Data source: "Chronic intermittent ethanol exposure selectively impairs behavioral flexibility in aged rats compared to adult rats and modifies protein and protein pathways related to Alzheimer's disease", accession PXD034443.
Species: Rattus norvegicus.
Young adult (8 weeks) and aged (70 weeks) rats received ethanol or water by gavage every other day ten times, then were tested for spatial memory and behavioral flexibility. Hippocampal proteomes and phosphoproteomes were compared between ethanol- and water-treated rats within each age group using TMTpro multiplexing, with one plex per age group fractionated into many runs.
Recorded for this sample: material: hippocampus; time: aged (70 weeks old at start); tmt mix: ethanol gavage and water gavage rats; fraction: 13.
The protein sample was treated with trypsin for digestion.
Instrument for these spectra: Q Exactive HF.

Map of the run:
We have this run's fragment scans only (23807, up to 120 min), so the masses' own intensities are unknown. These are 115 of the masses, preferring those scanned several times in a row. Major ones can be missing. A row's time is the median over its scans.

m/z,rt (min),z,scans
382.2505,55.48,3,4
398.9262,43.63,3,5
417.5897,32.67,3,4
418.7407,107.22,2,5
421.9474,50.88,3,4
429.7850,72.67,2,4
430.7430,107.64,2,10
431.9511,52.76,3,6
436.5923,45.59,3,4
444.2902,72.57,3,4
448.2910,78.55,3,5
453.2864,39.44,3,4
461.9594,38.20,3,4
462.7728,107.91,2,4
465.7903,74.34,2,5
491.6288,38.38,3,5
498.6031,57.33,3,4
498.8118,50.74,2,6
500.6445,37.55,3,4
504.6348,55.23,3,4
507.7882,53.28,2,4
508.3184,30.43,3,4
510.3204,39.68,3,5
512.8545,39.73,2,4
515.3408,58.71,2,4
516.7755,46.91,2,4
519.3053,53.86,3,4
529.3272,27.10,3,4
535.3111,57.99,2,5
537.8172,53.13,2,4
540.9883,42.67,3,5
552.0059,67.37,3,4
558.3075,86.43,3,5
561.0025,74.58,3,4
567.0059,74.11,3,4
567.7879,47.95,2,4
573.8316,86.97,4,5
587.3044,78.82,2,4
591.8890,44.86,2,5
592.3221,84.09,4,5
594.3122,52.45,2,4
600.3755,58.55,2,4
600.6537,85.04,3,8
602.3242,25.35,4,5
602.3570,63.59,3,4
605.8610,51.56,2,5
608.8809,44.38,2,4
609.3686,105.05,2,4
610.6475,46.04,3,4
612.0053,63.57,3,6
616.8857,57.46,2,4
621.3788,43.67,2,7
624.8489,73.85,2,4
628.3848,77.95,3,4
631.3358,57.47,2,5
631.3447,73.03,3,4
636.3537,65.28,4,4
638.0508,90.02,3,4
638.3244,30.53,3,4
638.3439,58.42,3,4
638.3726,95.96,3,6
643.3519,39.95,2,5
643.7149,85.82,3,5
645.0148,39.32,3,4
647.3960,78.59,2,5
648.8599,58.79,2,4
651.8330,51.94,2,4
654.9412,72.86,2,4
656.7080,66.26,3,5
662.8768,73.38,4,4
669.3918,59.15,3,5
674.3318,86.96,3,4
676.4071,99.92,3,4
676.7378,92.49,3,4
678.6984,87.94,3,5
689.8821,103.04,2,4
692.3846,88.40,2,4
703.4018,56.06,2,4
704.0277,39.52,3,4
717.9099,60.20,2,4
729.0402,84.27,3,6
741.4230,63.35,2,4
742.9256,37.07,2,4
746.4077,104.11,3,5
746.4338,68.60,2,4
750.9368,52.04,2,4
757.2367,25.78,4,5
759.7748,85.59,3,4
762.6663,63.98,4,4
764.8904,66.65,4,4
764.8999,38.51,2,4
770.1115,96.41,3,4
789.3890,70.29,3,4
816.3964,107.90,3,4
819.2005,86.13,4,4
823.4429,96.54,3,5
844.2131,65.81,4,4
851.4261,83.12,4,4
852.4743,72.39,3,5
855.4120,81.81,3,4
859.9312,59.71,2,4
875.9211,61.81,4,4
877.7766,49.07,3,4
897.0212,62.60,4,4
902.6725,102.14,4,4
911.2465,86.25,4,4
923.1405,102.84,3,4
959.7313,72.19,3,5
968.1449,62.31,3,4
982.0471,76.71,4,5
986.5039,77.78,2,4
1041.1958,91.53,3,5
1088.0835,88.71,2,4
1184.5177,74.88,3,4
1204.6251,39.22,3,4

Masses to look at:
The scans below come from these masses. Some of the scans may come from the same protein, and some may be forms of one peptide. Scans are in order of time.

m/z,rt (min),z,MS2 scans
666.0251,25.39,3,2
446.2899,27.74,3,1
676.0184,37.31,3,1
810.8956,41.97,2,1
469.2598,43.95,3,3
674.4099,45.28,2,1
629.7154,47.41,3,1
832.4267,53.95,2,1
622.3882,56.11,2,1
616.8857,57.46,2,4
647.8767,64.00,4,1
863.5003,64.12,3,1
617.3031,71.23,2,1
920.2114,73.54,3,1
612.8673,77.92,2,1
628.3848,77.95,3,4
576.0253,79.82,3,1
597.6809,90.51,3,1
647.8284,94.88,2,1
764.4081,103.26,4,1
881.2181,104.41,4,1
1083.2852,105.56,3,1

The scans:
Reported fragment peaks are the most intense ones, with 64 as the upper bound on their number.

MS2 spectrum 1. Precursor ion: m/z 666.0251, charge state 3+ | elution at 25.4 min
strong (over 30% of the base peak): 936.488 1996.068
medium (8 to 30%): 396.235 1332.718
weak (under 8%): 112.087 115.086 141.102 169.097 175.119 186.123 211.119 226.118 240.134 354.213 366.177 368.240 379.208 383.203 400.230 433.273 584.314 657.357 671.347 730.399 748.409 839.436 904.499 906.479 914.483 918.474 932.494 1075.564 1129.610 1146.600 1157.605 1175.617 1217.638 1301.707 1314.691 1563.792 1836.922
Labelled peaks: y_1 +R 175.119; y_12 1563.792; b_1 +[+304.2071]-Q 433.273; p 1996.068; Imm-R-NH3 112.087
Proposed sequence: [+304.2071]-QPSAGGEEEEK[+304.2071]AR - possible

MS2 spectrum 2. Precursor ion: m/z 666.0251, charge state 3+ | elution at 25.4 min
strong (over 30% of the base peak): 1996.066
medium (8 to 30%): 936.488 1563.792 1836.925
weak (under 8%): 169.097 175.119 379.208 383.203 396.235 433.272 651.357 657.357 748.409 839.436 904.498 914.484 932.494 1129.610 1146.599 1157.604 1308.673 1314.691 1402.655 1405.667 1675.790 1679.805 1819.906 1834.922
Labelled peaks: y_1 +R 175.119; y_9 1308.673; y_12 +PSA 1563.792; b_1 +[+304.2071]-Q 433.272; p 1996.066
Proposed sequence: [+304.2071]-QPSAGGEEEEK[+304.2071]AR - probable

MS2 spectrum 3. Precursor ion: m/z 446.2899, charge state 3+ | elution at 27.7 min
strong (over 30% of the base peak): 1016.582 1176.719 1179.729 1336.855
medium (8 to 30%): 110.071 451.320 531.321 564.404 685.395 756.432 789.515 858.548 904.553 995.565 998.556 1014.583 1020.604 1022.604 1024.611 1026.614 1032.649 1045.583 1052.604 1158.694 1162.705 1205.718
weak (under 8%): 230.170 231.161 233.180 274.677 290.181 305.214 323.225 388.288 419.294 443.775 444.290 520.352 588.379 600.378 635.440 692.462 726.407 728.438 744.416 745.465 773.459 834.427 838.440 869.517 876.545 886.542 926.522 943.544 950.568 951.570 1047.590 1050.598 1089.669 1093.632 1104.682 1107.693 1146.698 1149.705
Labelled peaks: y_1 +K[+304.2071] 451.320; y_2 +I 564.404; y_3 +A 635.440; y_4 +G 692.462; y_5 +P 789.515; y_6 +S 876.545; b_1^2+ +[+304.2071]-R 231.161; b_2^2+ +S 274.677; b_5 +PGA 773.459; b_6 +I 886.542; b_6^2+ 443.775; b_2-NH3 531.321; b_4-NH3 685.395; b_5-NH3 756.432; b_6-NH3 869.517; a_2 520.352; a_5 745.465; a_6 858.548; p 1336.855; tag ion 305.214
Proposed sequence: [+304.2071]-RSPGAIK[+304.2071] - confident

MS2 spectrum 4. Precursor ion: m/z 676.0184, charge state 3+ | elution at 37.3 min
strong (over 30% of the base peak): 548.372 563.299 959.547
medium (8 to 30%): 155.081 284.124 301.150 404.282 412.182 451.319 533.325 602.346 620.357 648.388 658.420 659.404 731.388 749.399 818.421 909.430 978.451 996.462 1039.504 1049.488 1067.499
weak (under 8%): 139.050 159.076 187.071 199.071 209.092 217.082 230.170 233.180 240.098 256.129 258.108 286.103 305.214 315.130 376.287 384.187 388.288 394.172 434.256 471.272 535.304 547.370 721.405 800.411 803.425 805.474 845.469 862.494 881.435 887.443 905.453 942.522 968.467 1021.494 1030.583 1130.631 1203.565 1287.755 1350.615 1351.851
Labelled peaks: y_1 +K[+304.2071] 451.319; y_2 +P 548.372; y_4 +EQ 805.474; y_5 +G 862.494; y_6 +P 959.547; y_7 +A 1030.583; b_1 +[+304.2071]-V 404.282; b_2 +E 533.325; b_3 +S 620.357; b_4 +E 749.399; b_5 +C[+57.0215] 909.430; b_6 +S 996.462; b_7 +A 1067.499; b_10 +PGE 1350.615; y_3-H2O 658.420; y_3-NH3 659.404; y_5-NH3 845.469; y_6-NH3 942.522; y_6-H2O^2+ 471.272; b_3-H2O 602.346; b_4-H2O 731.388; b_6-H2O 978.451; b_7-H2O 1049.488; b_9-H2O 1203.565; a_1 376.287; a_4 721.405; a_5 881.435; a_6 968.467; a_7 1039.504; internal PG 155.081; internal SA 159.076; internal GE 187.071; internal ES-H2O 199.071; internal ES 217.082; internal EQ-H2O 240.098; internal SAP 256.129; internal EQ 258.108; internal PGE 284.124; internal GEQ 315.130; internal PGEQ 412.182; tag ion 305.214
Proposed sequence: [+304.2071]-VESEC[+57.0215]SAPGEQPK[+304.2071] - confident

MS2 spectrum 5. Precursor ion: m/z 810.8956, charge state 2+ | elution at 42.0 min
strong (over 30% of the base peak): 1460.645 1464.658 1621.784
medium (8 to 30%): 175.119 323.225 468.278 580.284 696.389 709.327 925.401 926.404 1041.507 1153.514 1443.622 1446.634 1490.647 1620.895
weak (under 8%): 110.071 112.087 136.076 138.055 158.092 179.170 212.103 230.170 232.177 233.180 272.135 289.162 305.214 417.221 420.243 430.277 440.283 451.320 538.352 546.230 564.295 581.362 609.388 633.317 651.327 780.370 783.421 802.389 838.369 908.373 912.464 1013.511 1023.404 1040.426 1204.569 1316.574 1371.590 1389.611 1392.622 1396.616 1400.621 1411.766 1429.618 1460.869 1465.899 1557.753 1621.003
Labelled peaks: y_1 +R 175.119; y_2 +N 289.162; y_3 +Q 417.221; y_4 +Y 580.284; y_5 +E 709.327; y_6 +E 838.369; y_7 +S 925.401; y_8 +D 1040.426; y_9 +L 1153.514; b_1 +[+304.2071]-Y 468.278; b_2 +L 581.362; b_3 +D 696.389; b_4 +S 783.421; b_5 +E 912.464; b_6 +E 1041.507; b_7 +Y 1204.569; y_1-NH3 158.092; y_2-NH3 272.135; y_7-NH3 908.373; y_8-NH3 1023.404; a_1 440.283; a_6 1013.511; p-NH3^2+ 802.389; Imm-R-NH3 112.087; Imm-Y 136.076; tag ion 305.214; y_7 M+1 926.404
Proposed sequence: [+304.2071]-YLDSEEYQNR - confident

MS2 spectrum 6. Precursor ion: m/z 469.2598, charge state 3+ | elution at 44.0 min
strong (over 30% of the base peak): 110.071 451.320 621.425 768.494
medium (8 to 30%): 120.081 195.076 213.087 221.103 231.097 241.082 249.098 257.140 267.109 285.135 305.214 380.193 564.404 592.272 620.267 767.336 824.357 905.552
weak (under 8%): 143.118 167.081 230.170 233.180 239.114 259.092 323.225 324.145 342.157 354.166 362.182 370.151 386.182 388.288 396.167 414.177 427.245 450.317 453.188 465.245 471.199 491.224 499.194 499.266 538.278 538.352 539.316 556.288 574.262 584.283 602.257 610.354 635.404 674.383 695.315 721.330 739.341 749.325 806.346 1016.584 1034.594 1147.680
Labelled peaks: y_1 +K[+304.2071] 451.320; y_2 +I 564.404; y_3 +G 621.425; y_4 +F 768.494; y_5 +H 905.552; y_6 +E 1034.594; y_7 +I 1147.680; b_2 +EE 259.092; y_6-H2O 1016.584; b_2-H2O 241.082; b_3-H2O 354.166; b_5-H2O 620.267; b_6-H2O 767.336; b_7-H2O 824.357; a_2 231.097; internal EH-CO 239.114; internal EH-H2O 249.098; internal HF-CO 257.140; internal EH 267.109; internal HF 285.135; internal HFG 342.157; internal IEH-H2O 362.182; internal IEH 380.193; internal EHF-H2O 396.167; internal EHF 414.177; internal EHFG 471.199; Imm-H 110.071; Imm-F 120.081; tag ion 305.214
Proposed sequence: EEIEHFGIK[+304.2071] - confident

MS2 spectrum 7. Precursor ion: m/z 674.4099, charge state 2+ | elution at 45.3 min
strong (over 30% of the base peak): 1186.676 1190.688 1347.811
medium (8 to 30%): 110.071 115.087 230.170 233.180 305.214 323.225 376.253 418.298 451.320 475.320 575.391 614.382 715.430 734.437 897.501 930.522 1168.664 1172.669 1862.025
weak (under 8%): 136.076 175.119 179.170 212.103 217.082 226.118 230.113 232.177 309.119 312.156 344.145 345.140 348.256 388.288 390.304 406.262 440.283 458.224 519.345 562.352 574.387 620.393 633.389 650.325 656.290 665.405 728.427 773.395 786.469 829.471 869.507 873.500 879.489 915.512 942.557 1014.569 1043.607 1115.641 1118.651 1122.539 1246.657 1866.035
Labelled peaks: y_1 +K[+304.2071] 451.320; y_2 +Y 614.382; y_3 +T 715.430; y_4 +A 786.469; y_5 +S 873.500; y_6 +G 930.522; b_1 +[+304.2071]-I 418.298; b_2 +G 475.320; b_3 +S 562.352; b_4 +A 633.389; b_5 +T 734.437; b_6 +Y 897.501; b_6-H2O 879.489; a_1 390.304; a_6 869.507; p-H2O^2+ 665.405; p 1347.811; Imm-Y 136.076; tag ion 305.214
Proposed sequence: [+304.2071]-IGSATYK[+304.2071] - confident

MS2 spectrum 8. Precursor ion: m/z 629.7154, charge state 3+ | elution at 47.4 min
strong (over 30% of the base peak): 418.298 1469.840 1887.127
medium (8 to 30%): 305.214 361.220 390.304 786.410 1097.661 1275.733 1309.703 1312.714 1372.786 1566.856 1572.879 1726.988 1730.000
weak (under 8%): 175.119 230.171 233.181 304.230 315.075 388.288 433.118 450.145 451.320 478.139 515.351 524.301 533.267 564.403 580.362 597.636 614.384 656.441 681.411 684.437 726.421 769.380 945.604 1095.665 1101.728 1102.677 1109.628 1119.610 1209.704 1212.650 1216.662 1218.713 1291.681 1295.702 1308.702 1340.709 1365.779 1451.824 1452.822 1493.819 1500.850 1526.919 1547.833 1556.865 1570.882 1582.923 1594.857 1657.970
Labelled peaks: y_1 +R 175.119; y_3 +VS 361.220; y_5 +GD 533.267; y_8 +PGV 786.410; y_9 +K[+304.2071] 1218.713; y_10 +G 1275.733; y_11 +P 1372.786; y_12 +P 1469.840; b_1 +[+304.2071]-L 418.298; b_2 +P 515.351; b_5 +PGK[+304.2071] 1101.728; b_10 1526.919; y_8-NH3 769.380; y_12-H2O 1451.824; y_12-NH3 1452.822; y_12-H2O^2+ 726.421; a_1 390.304; p 1887.127; internal PPGK[+304.2071] 684.437; tag ion 305.214
Proposed sequence: [+304.2071]-LPPGK[+304.2071]PGVGDVSR - confident

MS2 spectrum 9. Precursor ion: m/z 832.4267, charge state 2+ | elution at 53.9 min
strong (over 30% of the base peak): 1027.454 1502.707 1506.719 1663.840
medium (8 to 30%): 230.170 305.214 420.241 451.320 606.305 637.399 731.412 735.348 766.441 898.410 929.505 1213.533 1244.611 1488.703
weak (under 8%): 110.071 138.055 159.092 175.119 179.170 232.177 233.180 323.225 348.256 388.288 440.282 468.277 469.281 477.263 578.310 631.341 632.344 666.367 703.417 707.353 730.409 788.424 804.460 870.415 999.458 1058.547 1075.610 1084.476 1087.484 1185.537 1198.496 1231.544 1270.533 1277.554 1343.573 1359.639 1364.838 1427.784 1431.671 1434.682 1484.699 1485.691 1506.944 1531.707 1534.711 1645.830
Labelled peaks: y_1 +K[+304.2071] 451.320; y_2 +W 637.399; y_3 +E 766.441; y_4 +Y 929.505; y_5 +E 1058.547; y_7 +GE 1244.611; b_1 +[+304.2071]-D 420.241; b_2 +G 477.263; b_3 +E 606.305; b_4 +E 735.348; b_5 +Y 898.410; b_6 +E 1027.454; b_7 +W 1213.533; a_3 578.310; a_4 707.353; a_5 870.415; a_6 999.458; a_7 1185.537; p 1663.840; Imm-W 159.092; tag ion 305.214
Proposed sequence: [+304.2071]-DGEEYEWK[+304.2071] - confident

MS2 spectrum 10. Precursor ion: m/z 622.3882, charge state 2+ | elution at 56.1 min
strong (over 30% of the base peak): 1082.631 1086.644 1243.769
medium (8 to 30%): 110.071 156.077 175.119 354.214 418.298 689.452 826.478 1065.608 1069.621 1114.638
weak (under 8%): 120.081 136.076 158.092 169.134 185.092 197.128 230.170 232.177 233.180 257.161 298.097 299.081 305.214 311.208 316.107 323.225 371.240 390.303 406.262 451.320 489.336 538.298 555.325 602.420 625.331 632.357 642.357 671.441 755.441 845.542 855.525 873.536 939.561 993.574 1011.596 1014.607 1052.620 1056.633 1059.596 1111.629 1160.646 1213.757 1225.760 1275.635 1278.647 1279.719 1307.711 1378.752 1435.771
Labelled peaks: y_1 +R 175.119; y_3 +PV 371.240; y_5 +PS 555.325; y_6 +S 642.357; y_7 +L 755.441; y_8 +A 826.478; b_1 +[+304.2071]-I 418.298; b_2 +A 489.336; b_3 +L 602.420; b_4 +S 689.452; b_6 +PS 873.536; y_1-NH3 158.092; y_2-NH3 257.161; y_3-NH3 354.214; y_5-NH3 538.298; y_6-NH3 625.331; b_4-H2O 671.441; b_6-H2O 855.525; a_1 390.303; a_6 845.542; p 1243.769; tag ion 305.214
Proposed sequence: [+304.2071]-IALSPSPVR - confident

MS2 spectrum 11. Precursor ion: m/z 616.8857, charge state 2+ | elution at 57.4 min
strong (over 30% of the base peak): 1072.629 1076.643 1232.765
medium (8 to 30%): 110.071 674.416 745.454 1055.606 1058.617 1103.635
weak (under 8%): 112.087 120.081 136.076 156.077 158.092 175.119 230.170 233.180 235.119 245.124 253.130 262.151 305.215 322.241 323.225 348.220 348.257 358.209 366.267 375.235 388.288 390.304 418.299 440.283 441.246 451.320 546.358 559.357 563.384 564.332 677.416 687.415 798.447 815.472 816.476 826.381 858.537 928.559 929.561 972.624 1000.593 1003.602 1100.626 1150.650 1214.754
Labelled peaks: y_1 +R 175.119; y_2 +S 262.151; y_3 +L 375.235; y_5 +AL 559.357; y_6 +Q 687.415; y_7 +Q 815.472; b_1 +[+304.2071]-L 418.299; b_2 +Q 546.358; b_3 +Q 674.416; b_4 +A 745.454; b_5 +L 858.537; y_1-NH3 158.092; y_2-NH3 245.124; y_3-NH3 358.209; y_7-NH3 798.447; a_1 390.304; p 1232.765; Imm-R-NH3 112.087; tag ion 305.215; y_7 M+1 816.476
Proposed sequence: [+304.2071]-LQQALLSR - confident

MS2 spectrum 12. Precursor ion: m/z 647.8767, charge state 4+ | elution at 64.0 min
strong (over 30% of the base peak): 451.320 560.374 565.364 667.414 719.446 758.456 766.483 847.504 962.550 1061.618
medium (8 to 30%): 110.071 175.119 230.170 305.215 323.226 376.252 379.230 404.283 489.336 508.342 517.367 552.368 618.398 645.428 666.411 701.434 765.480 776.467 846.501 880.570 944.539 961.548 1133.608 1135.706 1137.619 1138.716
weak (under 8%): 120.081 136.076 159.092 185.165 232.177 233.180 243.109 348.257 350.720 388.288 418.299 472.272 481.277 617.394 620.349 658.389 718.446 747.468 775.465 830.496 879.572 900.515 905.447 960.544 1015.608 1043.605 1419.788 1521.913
Labelled peaks: y_1 +K[+304.2071] 451.320; y_2 +T 552.368; b_1 +[+304.2071]-V 404.283; b_2 +I 517.367; b_3 +Q 645.428; b_8 1521.913; Imm-W 159.092; tag ion 305.215
Proposed sequence: [+304.2071]-VIQLSDK[+304.2071]EQSNWTK[+304.2071] - likely
Likely interfering peptide: [+304.2071]-AIAGTGANVIVTGGK[+304.2071], 3+, precursor 646.39. Ions: b_2 489.336; y_2 508.342; b_3 560.374; y_3 565.364; b_4 617.394; y_4 666.411; b_5 718.446; y_5 765.480; b_6 775.465; b_7 846.501; b_8 960.544

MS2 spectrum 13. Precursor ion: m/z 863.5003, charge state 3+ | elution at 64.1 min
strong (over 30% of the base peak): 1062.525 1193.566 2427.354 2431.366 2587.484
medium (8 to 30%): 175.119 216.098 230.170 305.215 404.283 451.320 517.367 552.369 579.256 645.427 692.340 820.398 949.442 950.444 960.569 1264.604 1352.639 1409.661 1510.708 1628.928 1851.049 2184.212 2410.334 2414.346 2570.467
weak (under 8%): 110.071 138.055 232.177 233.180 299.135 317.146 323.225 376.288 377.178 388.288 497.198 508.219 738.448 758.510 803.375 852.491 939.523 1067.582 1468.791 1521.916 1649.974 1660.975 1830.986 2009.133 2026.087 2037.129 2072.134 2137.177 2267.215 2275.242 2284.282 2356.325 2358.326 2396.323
Labelled peaks: y_1 +K[+304.2071] 451.320; y_2 +T 552.369; y_3 +W 738.448; y_4 +N 852.491; y_5 +S 939.523; y_6 +Q 1067.582; y_8 +K[+304.2071]E 1628.928; y_10 +SD 1830.986; y_12 +QL 2072.134; b_1 +[+304.2071]-V 404.283; b_2 +I 517.367; b_3 +Q 645.427; b_4 +L 758.510; b_6 +SD 960.569; b_8 +K[+304.2071]E 1521.916; b_9 +Q 1649.974; b_11 +SN 1851.049; b_12 +W 2037.129; a_1 376.288; a_12 2009.133; tag ion 305.215
Proposed sequence: [+304.2071]-VIQLSDK[+304.2071]EQSNWTK[+304.2071] - confident

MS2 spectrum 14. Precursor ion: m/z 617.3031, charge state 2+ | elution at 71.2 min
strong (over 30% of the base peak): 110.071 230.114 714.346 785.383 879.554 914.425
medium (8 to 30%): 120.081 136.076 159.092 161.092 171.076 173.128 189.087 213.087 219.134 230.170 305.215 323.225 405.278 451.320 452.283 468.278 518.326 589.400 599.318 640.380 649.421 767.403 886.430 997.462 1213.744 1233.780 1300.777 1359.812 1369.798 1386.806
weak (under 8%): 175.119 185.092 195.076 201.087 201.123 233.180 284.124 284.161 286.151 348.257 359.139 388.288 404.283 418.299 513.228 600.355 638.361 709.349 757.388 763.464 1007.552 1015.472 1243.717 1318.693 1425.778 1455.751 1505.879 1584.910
Labelled peaks: y_2 +SL 219.134; b_1 +[+304.2071]-Y 468.278; b_2 +M 599.318; b_3 +D 714.346; b_4 +A 785.383; b_5 +E 914.425; b_6 +T 1015.472; y_2-H2O 201.123; b_6-H2O 997.462; a_4 757.388; a_5 886.430; Imm-Y 136.076; tag ion 305.215
Proposed sequence: [+304.2071]-YMDAETSL - confident

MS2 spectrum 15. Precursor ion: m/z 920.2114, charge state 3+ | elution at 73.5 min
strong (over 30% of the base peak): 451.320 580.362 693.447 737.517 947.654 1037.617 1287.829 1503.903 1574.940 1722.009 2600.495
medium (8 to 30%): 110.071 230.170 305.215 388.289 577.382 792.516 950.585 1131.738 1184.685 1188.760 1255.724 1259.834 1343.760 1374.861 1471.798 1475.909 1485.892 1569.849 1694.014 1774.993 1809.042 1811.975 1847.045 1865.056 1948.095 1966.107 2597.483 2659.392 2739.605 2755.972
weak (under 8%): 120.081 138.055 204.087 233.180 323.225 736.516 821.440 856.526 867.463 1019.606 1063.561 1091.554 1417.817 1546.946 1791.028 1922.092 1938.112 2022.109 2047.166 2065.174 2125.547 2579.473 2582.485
Labelled peaks: y_1 +K[+304.2071] 451.320; y_2 +E 580.362; y_3 +I 693.447; y_4 +V 792.516; y_6 +GT 950.585; y_7 +S 1037.617; y_8 +F 1184.685; y_9 +A 1255.724; y_11 +SE 1471.798; y_15 1811.975; y_17 +PL 2022.109; b_1 +[+304.2071]-K[+304.2071] 737.517; b_3 +PL 947.654; b_5 +PS 1131.738; b_6 +G 1188.760; b_7 +V 1287.829; b_8 +S 1374.861; b_9 +E 1503.903; b_10 +A 1574.940; b_11 +F 1722.009; b_12 +S 1809.042; y_7-H2O 1019.606; b_9-H2O 1485.892; b_12-H2O 1791.028; a_7 1259.834; a_9 1475.909; a_10 1546.946; a_11 1694.014; Imm-F 120.081; tag ion 305.215
Proposed sequence: [+304.2071]-K[+304.2071]PLPSGVSEAFSGTVIEK[+304.2071] - confident

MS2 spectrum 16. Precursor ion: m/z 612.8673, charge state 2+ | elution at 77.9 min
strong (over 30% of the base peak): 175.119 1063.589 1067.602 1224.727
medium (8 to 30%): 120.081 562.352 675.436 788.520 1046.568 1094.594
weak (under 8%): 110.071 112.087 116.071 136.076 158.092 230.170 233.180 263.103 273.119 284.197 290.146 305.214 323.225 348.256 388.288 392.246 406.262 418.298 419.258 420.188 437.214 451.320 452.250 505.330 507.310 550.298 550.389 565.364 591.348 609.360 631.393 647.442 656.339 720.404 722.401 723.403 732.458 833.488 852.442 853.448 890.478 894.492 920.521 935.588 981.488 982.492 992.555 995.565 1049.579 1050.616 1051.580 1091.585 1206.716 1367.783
Labelled peaks: y_1 +R 175.119; y_2 +D 290.146; y_3 +F 437.214; y_4 +I 550.298; y_6 +GL 720.404; y_7 +L 833.488; b_1 +[+304.2071]-S 392.246; b_2 +L 505.330; b_3 +G 562.352; b_4 +L 675.436; b_5 +I 788.520; b_6 +F 935.588; b_7 +D 1050.616; y_1-NH3 158.092; y_2-NH3 273.119; y_3-NH3 420.188; a_4 647.442; p 1224.727; internal LGL 284.197; Imm-R-NH3 112.087; Imm-F 120.081; tag ion 305.214
Proposed sequence: [+304.2071]-SLGLIFDR - confident

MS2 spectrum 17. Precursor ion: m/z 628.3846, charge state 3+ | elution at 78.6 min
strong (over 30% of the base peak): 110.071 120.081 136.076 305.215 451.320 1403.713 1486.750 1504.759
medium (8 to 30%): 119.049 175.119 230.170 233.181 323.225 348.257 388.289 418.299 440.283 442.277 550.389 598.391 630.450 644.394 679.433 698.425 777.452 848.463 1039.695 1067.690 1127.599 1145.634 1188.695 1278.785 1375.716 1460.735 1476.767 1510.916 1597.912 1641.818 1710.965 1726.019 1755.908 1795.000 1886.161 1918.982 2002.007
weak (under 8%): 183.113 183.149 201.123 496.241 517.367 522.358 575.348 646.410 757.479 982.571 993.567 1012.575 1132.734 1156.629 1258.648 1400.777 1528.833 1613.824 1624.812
Labelled peaks: no ion series assigned
Proposed sequence: not identified

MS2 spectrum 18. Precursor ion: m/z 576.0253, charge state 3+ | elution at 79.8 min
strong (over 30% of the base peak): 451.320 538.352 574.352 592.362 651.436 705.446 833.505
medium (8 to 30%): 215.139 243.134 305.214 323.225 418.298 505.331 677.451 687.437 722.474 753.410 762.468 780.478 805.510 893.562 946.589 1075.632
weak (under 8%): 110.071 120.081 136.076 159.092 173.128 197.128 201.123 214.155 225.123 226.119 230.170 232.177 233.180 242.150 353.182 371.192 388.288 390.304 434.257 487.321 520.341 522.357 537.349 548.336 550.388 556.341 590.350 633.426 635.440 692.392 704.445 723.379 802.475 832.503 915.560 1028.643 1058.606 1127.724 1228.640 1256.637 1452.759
Labelled peaks: y_1 +K[+304.2071] 451.320; y_2 +S 538.352; y_3 +L 651.436; y_4 +E 780.478; y_5 +L 893.562; b_1 +[+304.2071]-I 418.298; b_2 +S 505.331; b_3 +S 592.362; b_4 +L 705.446; b_5 +Q 833.505; b_6 +L 946.589; b_7 +E 1075.632; y_2-H2O 520.341; y_3-H2O 633.426; y_4-H2O 762.468; b_2-H2O 487.321; b_3-H2O 574.352; b_4-H2O 687.437; b_7-NH3 1058.606; a_1 390.304; a_4 677.451; a_5 805.510; internal SL-CO 173.128; internal SL 201.123; internal LQ-CO 214.155; internal LE-CO 215.139; internal LE-H2O 225.123; internal LQ 242.150; internal LE 243.134; internal QLE-H2O 353.182; internal QLE 371.192; tag ion 305.214
Proposed sequence: [+304.2071]-ISSLQLELSK[+304.2071] - confident

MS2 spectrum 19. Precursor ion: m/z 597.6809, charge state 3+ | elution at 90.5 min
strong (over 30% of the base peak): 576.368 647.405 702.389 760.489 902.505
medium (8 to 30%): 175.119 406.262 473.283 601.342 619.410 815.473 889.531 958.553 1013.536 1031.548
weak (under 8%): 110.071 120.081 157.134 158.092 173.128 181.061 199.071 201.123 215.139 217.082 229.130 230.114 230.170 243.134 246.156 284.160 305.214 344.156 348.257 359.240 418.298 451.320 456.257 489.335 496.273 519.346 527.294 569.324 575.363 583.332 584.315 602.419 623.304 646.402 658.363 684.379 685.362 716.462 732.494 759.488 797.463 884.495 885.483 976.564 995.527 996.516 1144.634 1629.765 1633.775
Labelled peaks: y_1 +R 175.119; y_2 +A 246.156; y_3 +L 359.240; y_4 +N 473.283; y_5 +Q 601.342; y_6 +T 702.389; y_7 +L 815.473; y_8 +S 902.505; y_9 +E 1031.548; y_10 +L 1144.634; b_1 +[+304.2071]-T 406.262; b_2 +L 519.346; b_3 +G 576.368; b_4 +A 647.405; b_5 +L 760.489; b_6 +E 889.531; b_7 +S 976.564; y_1-NH3 158.092; y_2-NH3 229.130; y_4-NH3 456.257; y_5-NH3 584.315; y_6-H2O 684.379; y_6-NH3 685.362; y_7-H2O 797.463; y_8-H2O 884.495; y_8-NH3 885.483; y_9-H2O 1013.536; b_7-H2O 958.553; a_4 619.410; a_5 732.494; internal SL-CO 173.128; internal ES-H2O 199.071; internal SL 201.123; internal LT 215.139; internal ES 217.082; internal TQ 230.114; internal LE 243.134; internal TQN 344.156; tag ion 305.214
Proposed sequence: [+304.2071]-TLGALESLTQNLAR - confident

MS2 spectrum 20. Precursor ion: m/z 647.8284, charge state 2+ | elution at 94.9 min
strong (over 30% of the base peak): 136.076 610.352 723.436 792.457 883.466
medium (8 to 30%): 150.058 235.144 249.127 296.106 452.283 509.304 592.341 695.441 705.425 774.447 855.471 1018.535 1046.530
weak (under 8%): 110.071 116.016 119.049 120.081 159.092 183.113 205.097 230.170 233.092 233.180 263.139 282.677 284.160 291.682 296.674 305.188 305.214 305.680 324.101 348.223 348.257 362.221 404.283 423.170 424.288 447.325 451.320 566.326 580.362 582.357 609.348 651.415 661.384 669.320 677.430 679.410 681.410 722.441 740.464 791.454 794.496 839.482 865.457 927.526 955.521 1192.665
Labelled peaks: y_1 +M 150.058; y_2 +V 249.127; b_1 +[+304.2071]-F 452.283; b_2 +G 509.304; b_3 +T 610.352; b_4 +I 723.436; b_5 +C[+57.0215] 883.466; b_6 +Y 1046.530; b_3-H2O 592.341; b_4-H2O 705.425; b_5-H2O 865.457; a_1 424.288; a_3 582.357; a_4 695.441; a_5 855.471; a_6 1018.535; internal YV-CO 235.144; internal YV 263.139; internal C[+57.0215]Y-CO 296.106; internal C[+57.0215]Y 324.101; internal C[+57.0215]YV 423.170; Imm-F 120.081; Imm-Y 136.076; tag ion 305.214
Proposed sequence: [+304.2071]-FGTIC[+57.0215]YVM - confident

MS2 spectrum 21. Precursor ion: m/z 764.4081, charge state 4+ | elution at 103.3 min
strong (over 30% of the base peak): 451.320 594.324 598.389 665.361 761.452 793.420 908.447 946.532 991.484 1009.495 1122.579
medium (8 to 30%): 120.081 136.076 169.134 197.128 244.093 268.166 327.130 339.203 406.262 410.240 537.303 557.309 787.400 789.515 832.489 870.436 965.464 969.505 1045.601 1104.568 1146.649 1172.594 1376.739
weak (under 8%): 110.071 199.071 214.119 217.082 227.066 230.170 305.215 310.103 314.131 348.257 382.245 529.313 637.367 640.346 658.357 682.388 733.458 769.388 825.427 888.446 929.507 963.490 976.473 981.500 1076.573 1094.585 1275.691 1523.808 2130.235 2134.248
Labelled peaks: y_1 +K[+304.2071] 451.320; y_2 +F 598.389; y_3 +Y 761.452; y_4 +A 832.489; y_5 +N 946.532; y_6 +V 1045.601; y_7 +T 1146.649; y_8 +E 1275.691; y_9 +T 1376.739; y_10 +F 1523.808; b_1 +[+304.2071]-T 406.262; b_2 +M 537.303; b_3 +G 594.324; b_4 +A 665.361; b_5 +Q 793.420; b_6 +D 908.447; b_7 +T 1009.495; b_8 +L 1122.579; y_5-NH3 929.507; b_7-H2O 991.484; b_8-H2O 1104.568; a_4 637.367; a_7 981.500; a_8 1094.585; internal PV-CO 169.134; internal PV 197.128; internal DT-H2O 199.071; internal VN 214.119; internal DT 217.082; internal QD 244.093; internal PVA 268.166; internal PVAA 339.203; internal PVAAA 410.240; internal PVAAAF 557.309; Imm-F 120.081; Imm-Y 136.076; tag ion 305.215
Proposed sequence: [+304.2071]-TMGAQDTLPVAAAFTETVNAYFK[+304.2071] - confident

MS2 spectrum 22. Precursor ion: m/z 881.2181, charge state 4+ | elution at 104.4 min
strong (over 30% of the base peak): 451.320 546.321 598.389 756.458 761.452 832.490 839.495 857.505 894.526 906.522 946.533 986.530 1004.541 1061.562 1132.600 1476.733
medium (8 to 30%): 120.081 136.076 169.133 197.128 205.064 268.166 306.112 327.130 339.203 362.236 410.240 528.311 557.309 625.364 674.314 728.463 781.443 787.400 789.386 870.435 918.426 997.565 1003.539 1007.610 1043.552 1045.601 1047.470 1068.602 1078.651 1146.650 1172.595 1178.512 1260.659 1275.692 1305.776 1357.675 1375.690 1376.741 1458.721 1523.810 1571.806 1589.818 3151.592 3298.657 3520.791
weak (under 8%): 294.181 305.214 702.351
Relative to scan 21, this peptide measures about 467.24 Da heavier. The peaks in common include scan 21's y_3, y_4, y_5, y_6, y_7, y_8, y_9 and y_10. Moved by the same mass: scan 21's b_2 to 1004.541 (b_7 here), b_3 to 1061.562 (b_8 here), b_4 to 1132.600 (b_9 here), b_5 to 1260.659 (b_10 here), b_6 to 1375.690 (b_11 here).
Labelled peaks: y_1 +K[+304.2071] 451.320; y_2 +F 598.389; y_3 +Y 761.452; y_4 +A 832.490; y_5 +N 946.533; y_6 +V 1045.601; y_7 +T 1146.650; y_8 +E 1275.692; y_9 +T 1376.741; y_10 +F 1523.810; b_1 +[+304.2071]-G 362.236; b_3 +PS 546.321; b_5 +PL 756.458; b_6 +T 857.505; b_7 +M[+15.9949] 1004.541; b_8 +G 1061.562; b_9 +A 1132.600; b_10 +Q 1260.659; b_11 +D 1375.690; b_12 +T 1476.733; b_13 +L 1589.818; b_3-H2O 528.311; b_4-H2O 625.364; b_6-H2O 839.495; b_7-H2O 986.530; b_8-CH4SO 997.565; b_8-H2O 1043.552; b_9-CH4SO 1068.602; b_11-H2O 1357.675; b_12-H2O 1458.721; b_13-H2O 1571.806; a_5 728.463; internal PV-CO 169.133; internal PV 197.128; internal M[+15.9949]G 205.064; internal PVA 268.166; internal TM[+15.9949]G 306.112; internal PVAA 339.203; internal PVAAA 410.240; internal PVAAAF 557.309; Imm-F 120.081; Imm-Y 136.076; tag ion 305.214
Proposed sequence: [+304.2071]-GPSPLTM[+15.9949]GAQDTLPVAAAFTETVNAYFK[+304.2071] - confident

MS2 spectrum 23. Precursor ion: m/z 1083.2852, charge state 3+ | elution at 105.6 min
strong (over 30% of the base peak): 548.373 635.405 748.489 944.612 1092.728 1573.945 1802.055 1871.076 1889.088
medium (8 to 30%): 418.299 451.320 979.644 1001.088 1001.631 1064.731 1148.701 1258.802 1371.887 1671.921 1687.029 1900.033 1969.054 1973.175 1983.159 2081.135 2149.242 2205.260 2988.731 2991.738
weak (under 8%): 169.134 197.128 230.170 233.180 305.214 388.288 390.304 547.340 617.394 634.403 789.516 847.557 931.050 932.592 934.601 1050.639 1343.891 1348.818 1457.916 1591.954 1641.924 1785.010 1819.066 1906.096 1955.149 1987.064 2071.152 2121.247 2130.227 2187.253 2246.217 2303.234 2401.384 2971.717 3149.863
Labelled peaks: y_1 +K[+304.2071] 451.320; y_2 +P 548.373; y_3 +S 635.405; y_4 +L 748.489; y_5 +V 847.557; y_6 +P 944.612; y_7 +G 1001.631; y_8 +F 1148.701; y_10 +SI 1348.818; b_1 +[+304.2071]-I 418.299; b_2 +E 547.340; b_3 +K[+304.2071] 979.644; b_4 +L 1092.728; b_9 1671.921; b_10 +L 1785.010; b_11 +D 1900.033; b_12 +S 1987.064; y_3-H2O 617.394; b_6-H3PO4 1258.802; b_7-H3PO4 1371.887; b_9-H3PO4 1573.945; b_10-H3PO4 1687.029; b_11-H3PO4 1802.055; b_12-H3PO4 1889.088; b_12-H2O 1969.054; b_14-H3PO4 2149.242; a_1 390.304; a_4 1064.731; internal PV-CO 169.134; internal PV 197.128; tag ion 305.214
Proposed sequence: [+304.2071]-IEK[+304.2071]LPS[+79.9663]ISDLDSIFGPVLSPK[+304.2071] - likely; alternatively [+304.2071]-IEK[+304.2071]LPSIS[+79.9663]DLDSIFGPVLSPK[+304.2071] - unlikely

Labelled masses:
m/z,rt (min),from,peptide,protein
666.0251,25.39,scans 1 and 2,[+304.2071]-QPSAGGEEEEK[+304.2071]AR,Ccar2
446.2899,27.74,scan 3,[+304.2071]-RSPGAIK[+304.2071],Sgip1
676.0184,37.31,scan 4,[+304.2071]-VESEC[+57.0215]SAPGEQPK[+304.2071],Slc4a7
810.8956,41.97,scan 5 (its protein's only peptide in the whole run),[+304.2071]-YLDSEEYQNR,Mrps18b (rests on one peptide)
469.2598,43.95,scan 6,EEIEHFGIK[+304.2071],Septin4
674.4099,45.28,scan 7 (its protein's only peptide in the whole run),[+304.2071]-IGSATYK[+304.2071],Grhpr (rests on one peptide)
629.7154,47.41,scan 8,[+304.2071]-LPPGK[+304.2071]PGVGDVSR,Sgip1
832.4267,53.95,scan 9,[+304.2071]-DGEEYEWK[+304.2071],Slc4a7
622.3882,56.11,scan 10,[+304.2071]-IALSPSPVR,Sgip1
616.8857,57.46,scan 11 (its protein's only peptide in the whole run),[+304.2071]-LQQALLSR,Abraxas2 (rests on one peptide)
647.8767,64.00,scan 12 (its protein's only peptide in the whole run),[+304.2071]-VIQLSDK[+304.2071]EQSNWTK[+304.2071] (uncertain),"Xrn1, if the peptide is right (rests on one peptide)"
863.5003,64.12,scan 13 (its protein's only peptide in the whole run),[+304.2071]-VIQLSDK[+304.2071]EQSNWTK[+304.2071],Xrn1 (rests on one peptide)
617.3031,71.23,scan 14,[+304.2071]-YMDAETSL,Slc4a7
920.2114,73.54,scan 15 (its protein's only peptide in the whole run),[+304.2071]-K[+304.2071]PLPSGVSEAFSGTVIEK[+304.2071],Uri1 (rests on one peptide)
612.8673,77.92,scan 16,[+304.2071]-SLGLIFDR,Sytl5
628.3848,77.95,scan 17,unlabelled,-
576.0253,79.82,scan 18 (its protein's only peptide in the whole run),[+304.2071]-ISSLQLELSK[+304.2071],Vars2 (rests on one peptide)
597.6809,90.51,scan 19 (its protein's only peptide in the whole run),[+304.2071]-TLGALESLTQNLAR,Matrilin-4 (A6JX79) (rests on one peptide)
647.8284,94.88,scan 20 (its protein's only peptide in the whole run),[+304.2071]-FGTIC[+57.0215]YVM,Hnrnpll (rests on one peptide)
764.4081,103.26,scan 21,[+304.2071]-TMGAQDTLPVAAAFTETVNAYFK[+304.2071],Sgip1
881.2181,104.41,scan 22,[+304.2071]-GPSPLTM[+15.9949]GAQDTLPVAAAFTETVNAYFK[+304.2071],Sgip1
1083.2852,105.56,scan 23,[+304.2071]-IEK[+304.2071]LPS[+79.9663]ISDLDSIFGPVLSPK[+304.2071] (site uncertain),Sgip1

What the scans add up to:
- Scans 3, 8, 10, 21, 22 and 23: 6 peptides of SH3-containing GRB2-like protein 3-interacting protein 1 (Sgip1, P0DJJ3). These scans cover residues 146-154, 159-165, 282-302, 470-482 and 547-574 of its 827 residues.
- Scans 4, 9 and 14: 3 peptides of Sodium bicarbonate cotransporter 3 (Slc4a7, Q9R1N3). These scans cover residues 128-135, 993-1005 and 1211-1218 of its 1218 residues.